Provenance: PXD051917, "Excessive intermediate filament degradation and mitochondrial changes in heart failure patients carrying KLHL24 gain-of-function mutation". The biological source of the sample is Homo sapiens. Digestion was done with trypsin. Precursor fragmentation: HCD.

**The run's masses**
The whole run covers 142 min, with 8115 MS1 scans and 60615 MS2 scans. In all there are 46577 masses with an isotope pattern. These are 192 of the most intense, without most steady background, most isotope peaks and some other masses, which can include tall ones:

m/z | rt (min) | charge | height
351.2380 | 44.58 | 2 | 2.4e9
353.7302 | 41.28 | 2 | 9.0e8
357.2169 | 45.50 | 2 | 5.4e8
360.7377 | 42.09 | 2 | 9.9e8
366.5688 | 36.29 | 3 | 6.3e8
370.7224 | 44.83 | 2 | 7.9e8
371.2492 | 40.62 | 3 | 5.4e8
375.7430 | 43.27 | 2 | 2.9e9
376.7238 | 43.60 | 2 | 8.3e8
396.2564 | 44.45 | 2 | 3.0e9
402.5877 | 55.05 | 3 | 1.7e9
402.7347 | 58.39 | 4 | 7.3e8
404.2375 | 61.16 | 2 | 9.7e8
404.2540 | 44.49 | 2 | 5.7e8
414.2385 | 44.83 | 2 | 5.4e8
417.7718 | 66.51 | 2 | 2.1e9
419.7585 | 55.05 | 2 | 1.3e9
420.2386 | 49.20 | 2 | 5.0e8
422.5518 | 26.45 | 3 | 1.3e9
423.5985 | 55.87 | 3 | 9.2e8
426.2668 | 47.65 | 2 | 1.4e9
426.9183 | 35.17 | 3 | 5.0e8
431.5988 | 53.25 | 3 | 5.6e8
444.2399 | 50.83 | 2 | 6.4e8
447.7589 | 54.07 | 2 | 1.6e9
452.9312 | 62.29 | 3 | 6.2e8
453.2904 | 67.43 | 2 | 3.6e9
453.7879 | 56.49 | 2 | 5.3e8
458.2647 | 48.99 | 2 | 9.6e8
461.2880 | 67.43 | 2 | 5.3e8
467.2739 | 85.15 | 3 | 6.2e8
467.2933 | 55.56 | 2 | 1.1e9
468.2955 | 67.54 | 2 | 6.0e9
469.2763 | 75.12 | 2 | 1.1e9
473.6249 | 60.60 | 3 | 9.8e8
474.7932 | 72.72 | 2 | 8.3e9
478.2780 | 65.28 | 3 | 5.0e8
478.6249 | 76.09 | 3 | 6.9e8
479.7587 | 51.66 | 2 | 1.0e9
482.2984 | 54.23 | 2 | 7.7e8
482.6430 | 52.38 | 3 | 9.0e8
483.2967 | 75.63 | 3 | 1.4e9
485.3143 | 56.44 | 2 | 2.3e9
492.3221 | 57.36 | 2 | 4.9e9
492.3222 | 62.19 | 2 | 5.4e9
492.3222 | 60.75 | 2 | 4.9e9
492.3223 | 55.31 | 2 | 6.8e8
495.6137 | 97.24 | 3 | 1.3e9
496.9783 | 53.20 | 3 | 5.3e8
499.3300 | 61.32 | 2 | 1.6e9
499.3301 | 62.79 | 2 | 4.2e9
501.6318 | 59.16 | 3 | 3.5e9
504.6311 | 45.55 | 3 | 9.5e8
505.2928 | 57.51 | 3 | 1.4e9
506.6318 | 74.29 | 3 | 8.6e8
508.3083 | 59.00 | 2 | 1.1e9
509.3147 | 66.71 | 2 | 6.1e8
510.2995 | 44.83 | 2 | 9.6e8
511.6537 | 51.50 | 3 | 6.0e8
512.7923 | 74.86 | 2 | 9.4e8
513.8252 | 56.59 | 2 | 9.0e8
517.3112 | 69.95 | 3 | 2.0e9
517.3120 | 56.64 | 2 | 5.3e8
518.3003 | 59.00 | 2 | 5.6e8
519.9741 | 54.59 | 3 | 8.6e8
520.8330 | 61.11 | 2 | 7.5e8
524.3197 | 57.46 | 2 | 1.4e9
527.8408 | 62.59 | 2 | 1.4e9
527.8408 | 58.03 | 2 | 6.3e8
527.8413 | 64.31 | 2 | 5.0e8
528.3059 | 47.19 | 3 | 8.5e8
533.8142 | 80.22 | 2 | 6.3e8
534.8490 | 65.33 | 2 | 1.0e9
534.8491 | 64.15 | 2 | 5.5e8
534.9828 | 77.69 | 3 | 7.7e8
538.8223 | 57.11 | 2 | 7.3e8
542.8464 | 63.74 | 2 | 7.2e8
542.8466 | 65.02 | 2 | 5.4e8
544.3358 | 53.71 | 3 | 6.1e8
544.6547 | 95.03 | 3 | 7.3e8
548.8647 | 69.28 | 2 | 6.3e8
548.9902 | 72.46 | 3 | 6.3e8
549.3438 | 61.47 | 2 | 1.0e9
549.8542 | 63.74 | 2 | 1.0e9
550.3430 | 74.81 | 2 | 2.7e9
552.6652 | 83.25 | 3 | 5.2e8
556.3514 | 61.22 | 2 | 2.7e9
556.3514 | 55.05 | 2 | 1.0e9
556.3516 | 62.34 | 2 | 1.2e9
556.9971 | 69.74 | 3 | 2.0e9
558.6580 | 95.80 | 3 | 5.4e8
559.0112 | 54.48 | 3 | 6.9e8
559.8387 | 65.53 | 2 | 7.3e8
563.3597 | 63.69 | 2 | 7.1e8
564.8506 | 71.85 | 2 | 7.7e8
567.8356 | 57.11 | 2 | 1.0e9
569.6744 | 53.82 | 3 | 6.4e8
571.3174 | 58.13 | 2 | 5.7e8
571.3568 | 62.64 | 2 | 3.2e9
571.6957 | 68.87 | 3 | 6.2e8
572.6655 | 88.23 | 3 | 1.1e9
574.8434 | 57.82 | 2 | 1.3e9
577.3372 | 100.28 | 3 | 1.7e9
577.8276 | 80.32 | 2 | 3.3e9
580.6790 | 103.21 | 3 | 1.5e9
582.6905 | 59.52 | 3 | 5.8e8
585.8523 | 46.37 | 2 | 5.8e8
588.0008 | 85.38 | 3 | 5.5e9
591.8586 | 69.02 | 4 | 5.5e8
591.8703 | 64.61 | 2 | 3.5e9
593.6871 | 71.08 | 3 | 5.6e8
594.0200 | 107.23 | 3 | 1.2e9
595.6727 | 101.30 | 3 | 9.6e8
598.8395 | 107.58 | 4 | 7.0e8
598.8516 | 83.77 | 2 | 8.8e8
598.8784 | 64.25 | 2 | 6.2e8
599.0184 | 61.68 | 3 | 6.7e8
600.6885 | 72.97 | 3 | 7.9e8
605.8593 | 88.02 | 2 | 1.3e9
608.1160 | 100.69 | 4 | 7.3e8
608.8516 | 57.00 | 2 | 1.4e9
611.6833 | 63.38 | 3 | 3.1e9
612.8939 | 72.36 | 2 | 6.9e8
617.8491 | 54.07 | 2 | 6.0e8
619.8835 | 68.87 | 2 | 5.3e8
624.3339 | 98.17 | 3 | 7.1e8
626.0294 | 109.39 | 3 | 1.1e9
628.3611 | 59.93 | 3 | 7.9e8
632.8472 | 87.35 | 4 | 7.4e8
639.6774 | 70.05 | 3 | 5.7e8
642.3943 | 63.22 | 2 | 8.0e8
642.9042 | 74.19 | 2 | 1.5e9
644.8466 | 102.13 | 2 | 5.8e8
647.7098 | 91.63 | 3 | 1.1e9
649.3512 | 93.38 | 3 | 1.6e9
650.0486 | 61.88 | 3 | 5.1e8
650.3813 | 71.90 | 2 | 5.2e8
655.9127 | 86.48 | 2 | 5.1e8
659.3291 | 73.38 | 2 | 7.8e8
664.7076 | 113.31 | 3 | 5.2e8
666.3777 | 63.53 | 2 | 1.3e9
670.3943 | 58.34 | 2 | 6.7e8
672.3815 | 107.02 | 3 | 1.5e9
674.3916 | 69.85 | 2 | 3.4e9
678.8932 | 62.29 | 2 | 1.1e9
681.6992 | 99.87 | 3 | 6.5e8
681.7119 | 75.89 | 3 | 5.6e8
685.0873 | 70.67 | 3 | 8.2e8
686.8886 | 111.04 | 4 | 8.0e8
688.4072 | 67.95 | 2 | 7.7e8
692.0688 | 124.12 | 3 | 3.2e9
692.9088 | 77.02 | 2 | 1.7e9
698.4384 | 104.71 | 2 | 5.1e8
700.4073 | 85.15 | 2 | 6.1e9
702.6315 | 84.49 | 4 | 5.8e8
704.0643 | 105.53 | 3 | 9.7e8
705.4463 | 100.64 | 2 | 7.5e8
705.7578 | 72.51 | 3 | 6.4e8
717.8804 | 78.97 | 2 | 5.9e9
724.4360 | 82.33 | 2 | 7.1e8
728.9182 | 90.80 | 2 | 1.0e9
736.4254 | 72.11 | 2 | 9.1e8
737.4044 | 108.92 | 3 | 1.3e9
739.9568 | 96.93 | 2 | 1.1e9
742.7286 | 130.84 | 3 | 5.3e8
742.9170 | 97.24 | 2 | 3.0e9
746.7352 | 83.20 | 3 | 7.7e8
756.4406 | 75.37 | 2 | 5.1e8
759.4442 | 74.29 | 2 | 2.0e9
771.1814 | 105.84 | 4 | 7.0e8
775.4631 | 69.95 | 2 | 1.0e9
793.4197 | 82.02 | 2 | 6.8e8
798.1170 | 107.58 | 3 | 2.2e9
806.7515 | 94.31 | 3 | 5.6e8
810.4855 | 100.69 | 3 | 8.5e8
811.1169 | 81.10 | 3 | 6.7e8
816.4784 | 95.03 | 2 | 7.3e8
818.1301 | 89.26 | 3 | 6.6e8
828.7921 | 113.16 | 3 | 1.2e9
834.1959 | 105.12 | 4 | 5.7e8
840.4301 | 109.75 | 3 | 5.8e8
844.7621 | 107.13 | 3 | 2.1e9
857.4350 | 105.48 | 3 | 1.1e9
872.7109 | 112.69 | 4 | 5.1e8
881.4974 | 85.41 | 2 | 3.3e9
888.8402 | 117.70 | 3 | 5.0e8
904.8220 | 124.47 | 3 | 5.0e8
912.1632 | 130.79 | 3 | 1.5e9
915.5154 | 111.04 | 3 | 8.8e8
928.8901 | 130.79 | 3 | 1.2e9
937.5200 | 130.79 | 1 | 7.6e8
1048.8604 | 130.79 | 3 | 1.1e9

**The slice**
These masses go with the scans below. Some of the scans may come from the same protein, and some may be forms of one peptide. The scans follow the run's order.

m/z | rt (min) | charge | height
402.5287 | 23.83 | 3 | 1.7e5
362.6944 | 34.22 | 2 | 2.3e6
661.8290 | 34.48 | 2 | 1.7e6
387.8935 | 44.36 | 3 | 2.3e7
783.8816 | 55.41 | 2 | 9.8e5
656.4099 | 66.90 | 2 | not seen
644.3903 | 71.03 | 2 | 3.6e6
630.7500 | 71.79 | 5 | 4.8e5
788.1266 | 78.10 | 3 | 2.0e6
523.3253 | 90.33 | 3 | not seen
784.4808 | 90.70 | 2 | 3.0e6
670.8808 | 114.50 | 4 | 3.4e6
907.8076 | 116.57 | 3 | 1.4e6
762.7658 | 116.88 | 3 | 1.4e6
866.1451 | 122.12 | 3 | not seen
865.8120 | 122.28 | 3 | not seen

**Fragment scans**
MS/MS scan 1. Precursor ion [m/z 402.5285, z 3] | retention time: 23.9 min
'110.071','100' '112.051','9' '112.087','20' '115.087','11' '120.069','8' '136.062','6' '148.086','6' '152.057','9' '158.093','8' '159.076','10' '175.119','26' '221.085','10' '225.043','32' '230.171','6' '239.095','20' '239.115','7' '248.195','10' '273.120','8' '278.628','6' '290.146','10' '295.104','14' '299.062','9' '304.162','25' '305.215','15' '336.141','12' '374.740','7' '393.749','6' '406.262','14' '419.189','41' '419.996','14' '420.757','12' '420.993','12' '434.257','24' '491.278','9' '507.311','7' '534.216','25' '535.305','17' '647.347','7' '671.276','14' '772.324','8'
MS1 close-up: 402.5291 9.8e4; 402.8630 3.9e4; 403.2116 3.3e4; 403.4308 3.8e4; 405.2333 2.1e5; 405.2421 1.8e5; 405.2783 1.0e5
Annotation: 175.119 -> y1 +R, 304.162 -> y2 +E, 419.189 -> y3 +D, 534.216 -> y4 +D, 671.276 -> y5 +H, 336.141 -> y5++, 406.262 -> b1 +[TMTpro]-T, 535.305 -> b2 +E, 158.093 -> y1-NH3, 507.311 -> a2, 110.071 -> H immonium, 112.087 -> R-NH3 immonium, 305.215 -> intact tag
Sequences that fit: {"[TMTpro]-TEHDDER": "high"}
Protein: Semaphorin-3E (SEMA3E, O15041)

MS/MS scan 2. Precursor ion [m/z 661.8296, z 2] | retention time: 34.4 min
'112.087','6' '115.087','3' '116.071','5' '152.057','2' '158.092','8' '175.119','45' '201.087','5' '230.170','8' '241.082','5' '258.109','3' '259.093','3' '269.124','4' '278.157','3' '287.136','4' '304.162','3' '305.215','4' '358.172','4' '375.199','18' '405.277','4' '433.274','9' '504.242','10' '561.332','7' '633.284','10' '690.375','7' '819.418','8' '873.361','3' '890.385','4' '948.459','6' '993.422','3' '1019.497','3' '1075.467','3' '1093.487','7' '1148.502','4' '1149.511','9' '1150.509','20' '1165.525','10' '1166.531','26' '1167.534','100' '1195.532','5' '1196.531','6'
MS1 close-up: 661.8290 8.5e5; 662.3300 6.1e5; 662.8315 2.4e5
Annotation: 175.119 -> y1 +R, 304.162 -> y2 +E, 375.199 -> y3 +A, 504.242 -> y4 +E, 633.284 -> y5 +E, 890.385 -> y7 +QE, 433.274 -> b1 +[TMTpro]-Q, 561.332 -> b2 +Q, 690.375 -> b3 +E, 819.418 -> b4 +E, 948.459 -> b5 +E, 1019.497 -> b6 +A, 158.092 -> y1-NH3, 287.136 -> y2-NH3, 358.172 -> y3-NH3, 873.361 -> y7-NH3, 405.277 -> a1, 112.087 -> R-NH3 immonium, 305.215 -> intact tag
Sequences that fit: {"[TMTpro]-QQEEEAER": "high"}
Protein: Unconventional myosin-VI (MYO6, Q9UM54)

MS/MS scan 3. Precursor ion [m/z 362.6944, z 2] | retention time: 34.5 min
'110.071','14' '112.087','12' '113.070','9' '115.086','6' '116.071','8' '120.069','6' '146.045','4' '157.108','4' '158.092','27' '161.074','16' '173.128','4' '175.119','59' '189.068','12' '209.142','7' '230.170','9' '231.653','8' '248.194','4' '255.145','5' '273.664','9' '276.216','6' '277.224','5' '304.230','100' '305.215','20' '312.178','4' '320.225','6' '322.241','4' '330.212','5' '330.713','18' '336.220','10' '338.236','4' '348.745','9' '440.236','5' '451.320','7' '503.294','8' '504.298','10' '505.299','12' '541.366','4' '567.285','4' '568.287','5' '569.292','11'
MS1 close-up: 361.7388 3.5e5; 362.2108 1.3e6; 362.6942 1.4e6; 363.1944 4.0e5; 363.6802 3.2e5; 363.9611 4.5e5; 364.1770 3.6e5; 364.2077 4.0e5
Annotation: none made
Sequences that fit: no reliable match

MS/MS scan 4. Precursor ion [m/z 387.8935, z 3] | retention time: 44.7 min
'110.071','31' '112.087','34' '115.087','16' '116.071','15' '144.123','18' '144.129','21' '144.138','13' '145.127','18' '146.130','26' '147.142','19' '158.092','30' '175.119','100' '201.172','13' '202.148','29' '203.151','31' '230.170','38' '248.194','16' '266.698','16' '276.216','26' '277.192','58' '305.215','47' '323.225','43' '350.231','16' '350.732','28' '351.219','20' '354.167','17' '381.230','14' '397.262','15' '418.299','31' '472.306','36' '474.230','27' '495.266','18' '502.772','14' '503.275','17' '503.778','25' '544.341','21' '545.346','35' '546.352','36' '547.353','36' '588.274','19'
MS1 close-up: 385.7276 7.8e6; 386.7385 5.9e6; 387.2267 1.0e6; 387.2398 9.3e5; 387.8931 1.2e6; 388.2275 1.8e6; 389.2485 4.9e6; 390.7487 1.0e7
Annotation: 175.119 -> y1 +R, 474.230 -> y4 +PSD, 588.274 -> y5 +N, 418.299 -> b1 +[TMTpro]-L, 158.092 -> y1-NH3, 112.087 -> R-NH3 immonium, 305.215 -> intact tag
Sequences that fit: {"[TMTpro]-LRNPSDR": "high"}
Protein: Vesicle-associated membrane protein-associated protein A (VAPA, Q9P0L0)

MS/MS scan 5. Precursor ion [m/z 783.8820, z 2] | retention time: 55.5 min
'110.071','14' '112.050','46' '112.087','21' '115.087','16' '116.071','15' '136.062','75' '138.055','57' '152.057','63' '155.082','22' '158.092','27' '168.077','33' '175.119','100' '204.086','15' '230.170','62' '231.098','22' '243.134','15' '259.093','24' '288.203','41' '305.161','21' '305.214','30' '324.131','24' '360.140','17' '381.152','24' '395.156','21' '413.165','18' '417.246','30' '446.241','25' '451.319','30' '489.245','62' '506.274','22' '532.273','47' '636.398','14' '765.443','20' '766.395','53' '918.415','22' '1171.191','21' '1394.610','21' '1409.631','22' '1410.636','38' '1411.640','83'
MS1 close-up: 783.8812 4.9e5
Annotation: 175.119 -> y1 +R, 288.203 -> y2 +I, 417.246 -> y3 +E, 532.273 -> y4 +D, 918.415 -> y8, 158.092 -> y1-NH3, 112.087 -> R-NH3 immonium, 305.214 -> intact tag
Sequences that fit: {"[TMTpro]-GSAEAAEDDEIR": "fairly high"}
Protein: Protocadherin-16 (DCHS1, Q96JQ0)

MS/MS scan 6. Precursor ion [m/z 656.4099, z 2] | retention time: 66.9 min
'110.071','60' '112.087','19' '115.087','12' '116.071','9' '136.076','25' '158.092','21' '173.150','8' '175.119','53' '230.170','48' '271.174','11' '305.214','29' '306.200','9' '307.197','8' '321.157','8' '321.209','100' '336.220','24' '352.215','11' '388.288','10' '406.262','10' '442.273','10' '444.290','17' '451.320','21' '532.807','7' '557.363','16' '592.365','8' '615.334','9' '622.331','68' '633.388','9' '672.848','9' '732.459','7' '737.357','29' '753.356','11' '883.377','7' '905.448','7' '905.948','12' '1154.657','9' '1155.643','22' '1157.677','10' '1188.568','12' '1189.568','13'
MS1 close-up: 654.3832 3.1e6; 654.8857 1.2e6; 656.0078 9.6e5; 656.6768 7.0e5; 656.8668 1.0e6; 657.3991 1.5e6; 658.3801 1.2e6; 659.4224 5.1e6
Annotation: 451.320 -> y1 +K[TMTpro], 406.262 -> b1 +[TMTpro]-T, 633.388 -> b4 +GVA, 732.459 -> b5 +V, 305.214 -> intact tag
Sequences that fit: {"[TMTpro]-TGVAVEK[TMTpro]": "very low", "[TMTpro]-TAGVVEK[TMTpro]": "very low"}

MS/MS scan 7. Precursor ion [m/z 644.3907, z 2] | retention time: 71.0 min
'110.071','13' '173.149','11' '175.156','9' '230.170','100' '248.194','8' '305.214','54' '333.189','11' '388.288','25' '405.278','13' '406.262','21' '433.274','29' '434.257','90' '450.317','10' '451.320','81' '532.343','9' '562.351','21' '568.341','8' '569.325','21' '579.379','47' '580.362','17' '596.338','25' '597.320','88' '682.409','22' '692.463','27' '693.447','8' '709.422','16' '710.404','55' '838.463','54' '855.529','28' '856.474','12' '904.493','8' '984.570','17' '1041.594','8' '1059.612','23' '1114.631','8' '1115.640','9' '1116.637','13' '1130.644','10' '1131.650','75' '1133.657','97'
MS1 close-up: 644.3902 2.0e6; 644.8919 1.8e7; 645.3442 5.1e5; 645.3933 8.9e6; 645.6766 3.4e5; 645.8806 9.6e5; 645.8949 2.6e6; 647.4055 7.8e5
Annotation: none made
Sequences that fit: not identified

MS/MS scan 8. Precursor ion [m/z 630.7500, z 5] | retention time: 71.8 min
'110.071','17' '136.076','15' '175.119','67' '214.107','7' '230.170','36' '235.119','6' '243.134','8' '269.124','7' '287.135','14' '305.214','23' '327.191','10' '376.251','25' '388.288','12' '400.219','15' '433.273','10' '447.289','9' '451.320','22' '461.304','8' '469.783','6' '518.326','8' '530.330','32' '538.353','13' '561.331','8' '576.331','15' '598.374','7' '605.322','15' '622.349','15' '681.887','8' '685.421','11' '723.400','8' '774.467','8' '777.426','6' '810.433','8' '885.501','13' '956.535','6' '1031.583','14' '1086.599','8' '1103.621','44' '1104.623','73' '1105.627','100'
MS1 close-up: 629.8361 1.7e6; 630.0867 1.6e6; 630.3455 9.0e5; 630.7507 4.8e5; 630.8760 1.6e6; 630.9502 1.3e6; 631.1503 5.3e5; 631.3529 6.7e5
Annotation: 451.320 -> y1 +K[TMTpro], 469.783 -> y5++, 777.426 -> y11++, 433.273 -> b1 +[TMTpro]-Q, 605.322 -> b3 +DG, 681.887 -> b7++, 110.071 -> H immonium, 305.214 -> intact tag
Sequences that fit: {"[TMTpro]-QDGPMPK[TMTpro]PHSVSLNDTETRK[TMTpro]": "fairly high"}
Protein: Vesicle-associated membrane protein-associated protein A (VAPA, Q9P0L0)

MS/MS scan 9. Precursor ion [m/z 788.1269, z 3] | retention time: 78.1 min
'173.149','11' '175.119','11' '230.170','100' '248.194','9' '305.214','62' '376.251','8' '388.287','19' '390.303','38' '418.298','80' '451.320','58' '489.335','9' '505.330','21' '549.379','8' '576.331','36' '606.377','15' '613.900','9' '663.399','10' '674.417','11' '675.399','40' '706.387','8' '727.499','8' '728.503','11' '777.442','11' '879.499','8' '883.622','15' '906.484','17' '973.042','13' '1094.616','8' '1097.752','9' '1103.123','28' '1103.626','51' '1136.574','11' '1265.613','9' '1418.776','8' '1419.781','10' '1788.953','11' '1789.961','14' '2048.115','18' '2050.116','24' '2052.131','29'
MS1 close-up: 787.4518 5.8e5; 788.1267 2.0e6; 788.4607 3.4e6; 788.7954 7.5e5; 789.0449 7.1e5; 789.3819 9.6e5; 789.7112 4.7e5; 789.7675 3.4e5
Annotation: 451.320 -> y1 +K[TMTpro], 883.622 -> y2 +K[TMTpro], 1097.752 -> y4 +TL, 549.379 -> y4++, 613.900 -> y5++ +E, 973.042 -> y13++, 418.298 -> b1 +[TMTpro]-I, 505.330 -> b2 +S, 606.377 -> b3 +T, 663.399 -> b4 +G, 777.442 -> b6 +GG, 906.484 -> b7 +E, 1136.574 -> b9 +TE, 1265.613 -> b10 +E, 390.303 -> a1, 305.214 -> intact tag
Sequences that fit: {"[TMTpro]-ISTGGGETEETLK[TMTpro]K[TMTpro]": "high"}
Protein: Periostin (POSTN, Q15063)

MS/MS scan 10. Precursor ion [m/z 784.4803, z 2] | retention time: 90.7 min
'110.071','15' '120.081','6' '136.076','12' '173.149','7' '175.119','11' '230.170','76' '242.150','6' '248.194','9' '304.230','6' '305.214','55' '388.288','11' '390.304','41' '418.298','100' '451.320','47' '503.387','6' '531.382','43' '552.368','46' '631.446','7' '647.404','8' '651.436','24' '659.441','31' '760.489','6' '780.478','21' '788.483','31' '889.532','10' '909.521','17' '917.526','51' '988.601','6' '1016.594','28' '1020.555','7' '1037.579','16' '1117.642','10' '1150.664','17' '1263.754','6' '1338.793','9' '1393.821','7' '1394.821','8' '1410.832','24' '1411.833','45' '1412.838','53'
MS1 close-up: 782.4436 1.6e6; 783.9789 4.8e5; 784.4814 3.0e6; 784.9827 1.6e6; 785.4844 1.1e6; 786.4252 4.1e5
Annotation: 451.320 -> y1 +K[TMTpro], 552.368 -> y2 +T, 651.436 -> y3 +V, 780.478 -> y4 +E, 909.521 -> y5 +E, 1037.579 -> y6 +Q, 1150.664 -> y7 +L, 418.298 -> b1 +[TMTpro]-L, 531.382 -> b2 +L, 659.441 -> b3 +Q, 788.483 -> b4 +E, 917.526 -> b5 +E, 1016.594 -> b6 +V, 1117.642 -> b7 +T, 1020.555 -> y6-NH3, 390.304 -> a1, 503.387 -> a2, 631.446 -> a3, 760.489 -> a4, 889.532 -> a5, 988.601 -> a6, 242.150 -> internal-LQ, 305.214 -> intact tag
Sequences that fit: {"[TMTpro]-LLQEEVTK[TMTpro]": "high"}
Protein: Periostin (POSTN, Q15063)

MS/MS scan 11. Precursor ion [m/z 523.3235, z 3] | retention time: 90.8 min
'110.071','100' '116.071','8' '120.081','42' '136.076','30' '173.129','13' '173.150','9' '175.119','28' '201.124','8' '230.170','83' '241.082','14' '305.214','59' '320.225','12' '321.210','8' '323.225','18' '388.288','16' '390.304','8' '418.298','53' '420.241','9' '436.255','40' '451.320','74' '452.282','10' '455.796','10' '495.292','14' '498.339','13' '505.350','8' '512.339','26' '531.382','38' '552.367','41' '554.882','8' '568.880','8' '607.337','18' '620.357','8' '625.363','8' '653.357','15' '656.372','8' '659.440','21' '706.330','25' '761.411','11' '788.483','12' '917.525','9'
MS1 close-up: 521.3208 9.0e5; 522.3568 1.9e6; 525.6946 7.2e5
Same neutral mass as scan 10, in a different charge state and at about the same time. The peaks in common include scan 10's b1, b2, b3, b4, b5, y1 and y2.
Annotation: 451.320 -> y1 +K[TMTpro], 552.367 -> y2 +T, 418.298 -> b1 +[TMTpro]-L, 531.382 -> b2 +L, 659.440 -> b3 +Q, 788.483 -> b4 +E, 917.525 -> b5 +E, 390.304 -> a1, 305.214 -> intact tag
Sequences that fit: {"[TMTpro]-LLQEEVTK[TMTpro]": "high"}
Protein: Periostin (POSTN, Q15063)

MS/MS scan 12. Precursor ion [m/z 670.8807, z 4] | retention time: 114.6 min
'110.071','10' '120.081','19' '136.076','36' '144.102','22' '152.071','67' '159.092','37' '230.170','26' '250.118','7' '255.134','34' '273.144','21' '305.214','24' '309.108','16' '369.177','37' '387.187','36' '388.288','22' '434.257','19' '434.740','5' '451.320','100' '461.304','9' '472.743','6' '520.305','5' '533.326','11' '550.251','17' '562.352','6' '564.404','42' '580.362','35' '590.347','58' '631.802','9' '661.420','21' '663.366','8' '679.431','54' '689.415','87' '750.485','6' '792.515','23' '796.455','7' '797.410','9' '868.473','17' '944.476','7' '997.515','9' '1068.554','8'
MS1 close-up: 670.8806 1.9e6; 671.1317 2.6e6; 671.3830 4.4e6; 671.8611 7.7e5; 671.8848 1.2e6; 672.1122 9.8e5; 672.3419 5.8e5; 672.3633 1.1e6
Annotation: none made
Sequences that fit: unassigned

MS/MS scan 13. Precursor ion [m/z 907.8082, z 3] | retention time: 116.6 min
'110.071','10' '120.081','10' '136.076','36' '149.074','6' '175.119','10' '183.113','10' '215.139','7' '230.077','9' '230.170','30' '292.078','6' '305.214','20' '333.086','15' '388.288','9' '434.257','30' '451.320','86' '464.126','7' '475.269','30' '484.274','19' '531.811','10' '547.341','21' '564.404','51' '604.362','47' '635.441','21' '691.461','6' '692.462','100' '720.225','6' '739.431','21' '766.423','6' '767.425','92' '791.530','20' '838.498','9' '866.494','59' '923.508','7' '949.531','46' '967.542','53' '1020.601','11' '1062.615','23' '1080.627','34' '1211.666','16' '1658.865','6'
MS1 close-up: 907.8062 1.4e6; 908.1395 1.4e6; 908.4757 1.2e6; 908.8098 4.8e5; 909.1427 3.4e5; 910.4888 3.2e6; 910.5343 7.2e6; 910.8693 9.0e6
Annotation: 451.320 -> y1 +K[TMTpro], 564.404 -> y2 +L, 635.441 -> y3 +A, 692.462 -> y4 +G, 791.530 -> y5 +V, 1020.601 -> y7 +ND, 434.257 -> b1 +[TMTpro]-E, 547.341 -> b2 +L, 604.362 -> b3 +G, 767.425 -> b4 +Y, 866.494 -> b5 +V, 967.542 -> b6 +T, 1080.627 -> b7 +L, 1211.666 -> b8 +M, 949.531 -> b6-H2O, 1062.615 -> b7-H2O, 739.431 -> a4, 838.498 -> a5, 215.139 -> internal-TL, 230.077 -> internal-ND, 292.078 -> internal-MC[Carbamidomethyl], 333.086 -> internal-C[Carbamidomethyl]GD, 464.126 -> internal-MC[Carbamidomethyl]GD, 136.076 -> Y immonium, 305.214 -> intact tag
Sequences that fit: {"[TMTpro]-ELGYVTLMC[Carbamidomethyl]GDGTNDVGALK[TMTpro]": "high"}
Protein: Endoplasmic reticulum transmembrane helix translocase (ATP13A1, Q9HD20)

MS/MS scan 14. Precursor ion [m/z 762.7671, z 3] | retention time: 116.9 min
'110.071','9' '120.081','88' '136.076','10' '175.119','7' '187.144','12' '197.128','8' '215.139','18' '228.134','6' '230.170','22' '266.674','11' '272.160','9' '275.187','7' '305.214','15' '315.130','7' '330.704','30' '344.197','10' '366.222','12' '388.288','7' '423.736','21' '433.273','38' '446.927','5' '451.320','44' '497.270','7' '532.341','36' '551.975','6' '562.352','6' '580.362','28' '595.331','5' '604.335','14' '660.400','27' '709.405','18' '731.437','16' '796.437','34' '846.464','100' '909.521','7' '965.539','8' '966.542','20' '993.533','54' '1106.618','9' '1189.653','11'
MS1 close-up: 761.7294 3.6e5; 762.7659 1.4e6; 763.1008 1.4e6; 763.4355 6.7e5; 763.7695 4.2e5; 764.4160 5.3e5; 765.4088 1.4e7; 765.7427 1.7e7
Annotation: 451.320 -> y1 +K[TMTpro], 580.362 -> y2 +E, 709.405 -> y3 +E, 796.437 -> y4 +S, 909.521 -> y5 +L, 966.542 -> y6 +G, 433.273 -> b1 +[TMTpro]-Q, 532.341 -> b2 +V, 660.400 -> b3 +Q, 731.437 -> b4 +A, 846.464 -> b5 +D, 993.533 -> b6 +F, 1106.618 -> b7 +I, 562.352 -> y2-H2O, 1189.653 -> b8-H2O, 965.539 -> a6, 187.144 -> internal-IT-CO, 197.128 -> internal-IT-H2O, 215.139 -> internal-IT, 228.134 -> internal-VQ, 272.160 -> internal-TLG, 315.130 -> internal-QAD, 120.081 -> F immonium, 305.214 -> intact tag
Sequences that fit: {"[TMTpro]-QVQADFITLGLSEEK[TMTpro]": "high"}
Protein: COMM domain-containing protein 7 (COMMD7, Q86VX2)

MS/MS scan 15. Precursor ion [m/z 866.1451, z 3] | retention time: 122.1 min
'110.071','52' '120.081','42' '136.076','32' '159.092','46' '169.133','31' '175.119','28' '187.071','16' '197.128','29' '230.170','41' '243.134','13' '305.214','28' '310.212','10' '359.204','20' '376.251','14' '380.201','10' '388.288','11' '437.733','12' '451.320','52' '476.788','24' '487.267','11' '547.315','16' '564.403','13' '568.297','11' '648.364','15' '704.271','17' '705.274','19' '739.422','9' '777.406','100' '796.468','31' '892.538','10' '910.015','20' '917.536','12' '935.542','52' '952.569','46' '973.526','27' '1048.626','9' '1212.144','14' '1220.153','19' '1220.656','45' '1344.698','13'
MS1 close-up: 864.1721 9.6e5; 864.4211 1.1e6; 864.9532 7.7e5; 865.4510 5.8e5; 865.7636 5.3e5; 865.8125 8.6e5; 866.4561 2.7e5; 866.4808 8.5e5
Annotation: 175.119 -> y1 +R, 359.204 -> y3 +PS, 952.569 -> y8, 476.788 -> y8++, 910.015 -> y15++, 376.251 -> b1 +[TMTpro]-A, 547.315 -> b3 +GN, 648.364 -> b4 +T, 777.406 -> b5 +E, 973.526 -> b7 +PV, 1344.698 -> b10 +LEE, 739.422 -> y6-NH3, 935.542 -> y8-NH3, 1048.626 -> y9-NH3, 169.133 -> internal-PV-CO, 197.128 -> internal-PV, 243.134 -> internal-LE, 310.212 -> internal-PVL, 568.297 -> internal-PVLEE, 159.092 -> W immonium, 305.214 -> intact tag
Sequences that fit: {"[TMTpro]-AGNTEPVLEEWIPVLQRPSR selected as M+1": "fairly high"}
Protein: Microtubule-actin cross-linking factor 1, isoforms 6/7 (MACF1, O94854)

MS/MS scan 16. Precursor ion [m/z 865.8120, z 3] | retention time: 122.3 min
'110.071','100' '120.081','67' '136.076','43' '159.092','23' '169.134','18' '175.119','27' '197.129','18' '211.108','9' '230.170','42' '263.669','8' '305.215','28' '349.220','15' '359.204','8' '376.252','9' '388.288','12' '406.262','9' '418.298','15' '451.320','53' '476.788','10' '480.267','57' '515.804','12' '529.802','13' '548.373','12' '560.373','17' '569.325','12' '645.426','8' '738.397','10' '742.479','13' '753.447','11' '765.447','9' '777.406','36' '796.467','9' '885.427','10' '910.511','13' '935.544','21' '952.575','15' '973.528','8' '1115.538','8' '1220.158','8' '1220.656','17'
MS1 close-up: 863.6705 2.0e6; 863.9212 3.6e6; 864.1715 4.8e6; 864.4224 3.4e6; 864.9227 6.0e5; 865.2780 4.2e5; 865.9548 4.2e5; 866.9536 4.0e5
Annotation: 175.119 -> y1 +R, 359.204 -> y3 +PS, 952.575 -> y8, 476.788 -> y8++, 376.252 -> b1 +[TMTpro]-A, 777.406 -> b5, 973.528 -> b7 +PV, 935.544 -> y8-NH3, 159.092 -> W immonium, 305.215 -> intact tag
Sequences that fit: {"[TMTpro]-AGNTEPVLEEWIPVLQRPSR": "fairly high"}
Protein: Microtubule-actin cross-linking factor 1, isoforms 6/7 (MACF1, O94854)

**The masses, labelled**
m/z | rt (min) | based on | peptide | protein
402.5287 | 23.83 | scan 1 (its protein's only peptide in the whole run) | [TMTpro]-TEHDDER | SEMA3E (rests on one peptide)
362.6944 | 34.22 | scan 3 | not assigned | -
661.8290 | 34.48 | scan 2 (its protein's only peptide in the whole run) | [TMTpro]-QQEEEAER | MYO6 (rests on one peptide)
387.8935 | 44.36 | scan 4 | [TMTpro]-LRNPSDR | VAPA
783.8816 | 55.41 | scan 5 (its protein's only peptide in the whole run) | [TMTpro]-GSAEAAEDDEIR | DCHS1 (rests on one peptide)
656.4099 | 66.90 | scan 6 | [TMTpro]-TGVAVEK[TMTpro] (only a guess) | -
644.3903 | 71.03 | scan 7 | not assigned | -
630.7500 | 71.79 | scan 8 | [TMTpro]-QDGPMPK[TMTpro]PHSVSLNDTETRK[TMTpro] | VAPA
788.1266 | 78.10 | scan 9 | [TMTpro]-ISTGGGETEETLK[TMTpro]K[TMTpro] | POSTN
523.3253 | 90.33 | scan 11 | [TMTpro]-LLQEEVTK[TMTpro] | POSTN
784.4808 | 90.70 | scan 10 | [TMTpro]-LLQEEVTK[TMTpro] | POSTN
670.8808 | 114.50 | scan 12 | not assigned | -
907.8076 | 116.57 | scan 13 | [TMTpro]-ELGYVTLMC[Carbamidomethyl]GDGTNDVGALK[TMTpro] | ATP13A1
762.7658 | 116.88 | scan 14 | [TMTpro]-QVQADFITLGLSEEK[TMTpro] | COMMD7
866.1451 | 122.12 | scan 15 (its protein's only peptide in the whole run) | [TMTpro]-AGNTEPVLEEWIPVLQRPSR selected as M+1 | MACF1 (rests on one peptide)
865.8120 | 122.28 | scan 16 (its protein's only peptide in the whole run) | [TMTpro]-AGNTEPVLEEWIPVLQRPSR | MACF1 (rests on one peptide)

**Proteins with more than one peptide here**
- Scans 4 and 8: 2 peptides of Vesicle-associated membrane protein-associated protein A (VAPA, Q9P0L0). These scans cover residues 39-45 and 155-174 of its 249 residues.
- Scans 9, 10 and 11: 2 peptides of Periostin (POSTN, Q15063). These scans cover residues 765-786 of its 836 residues.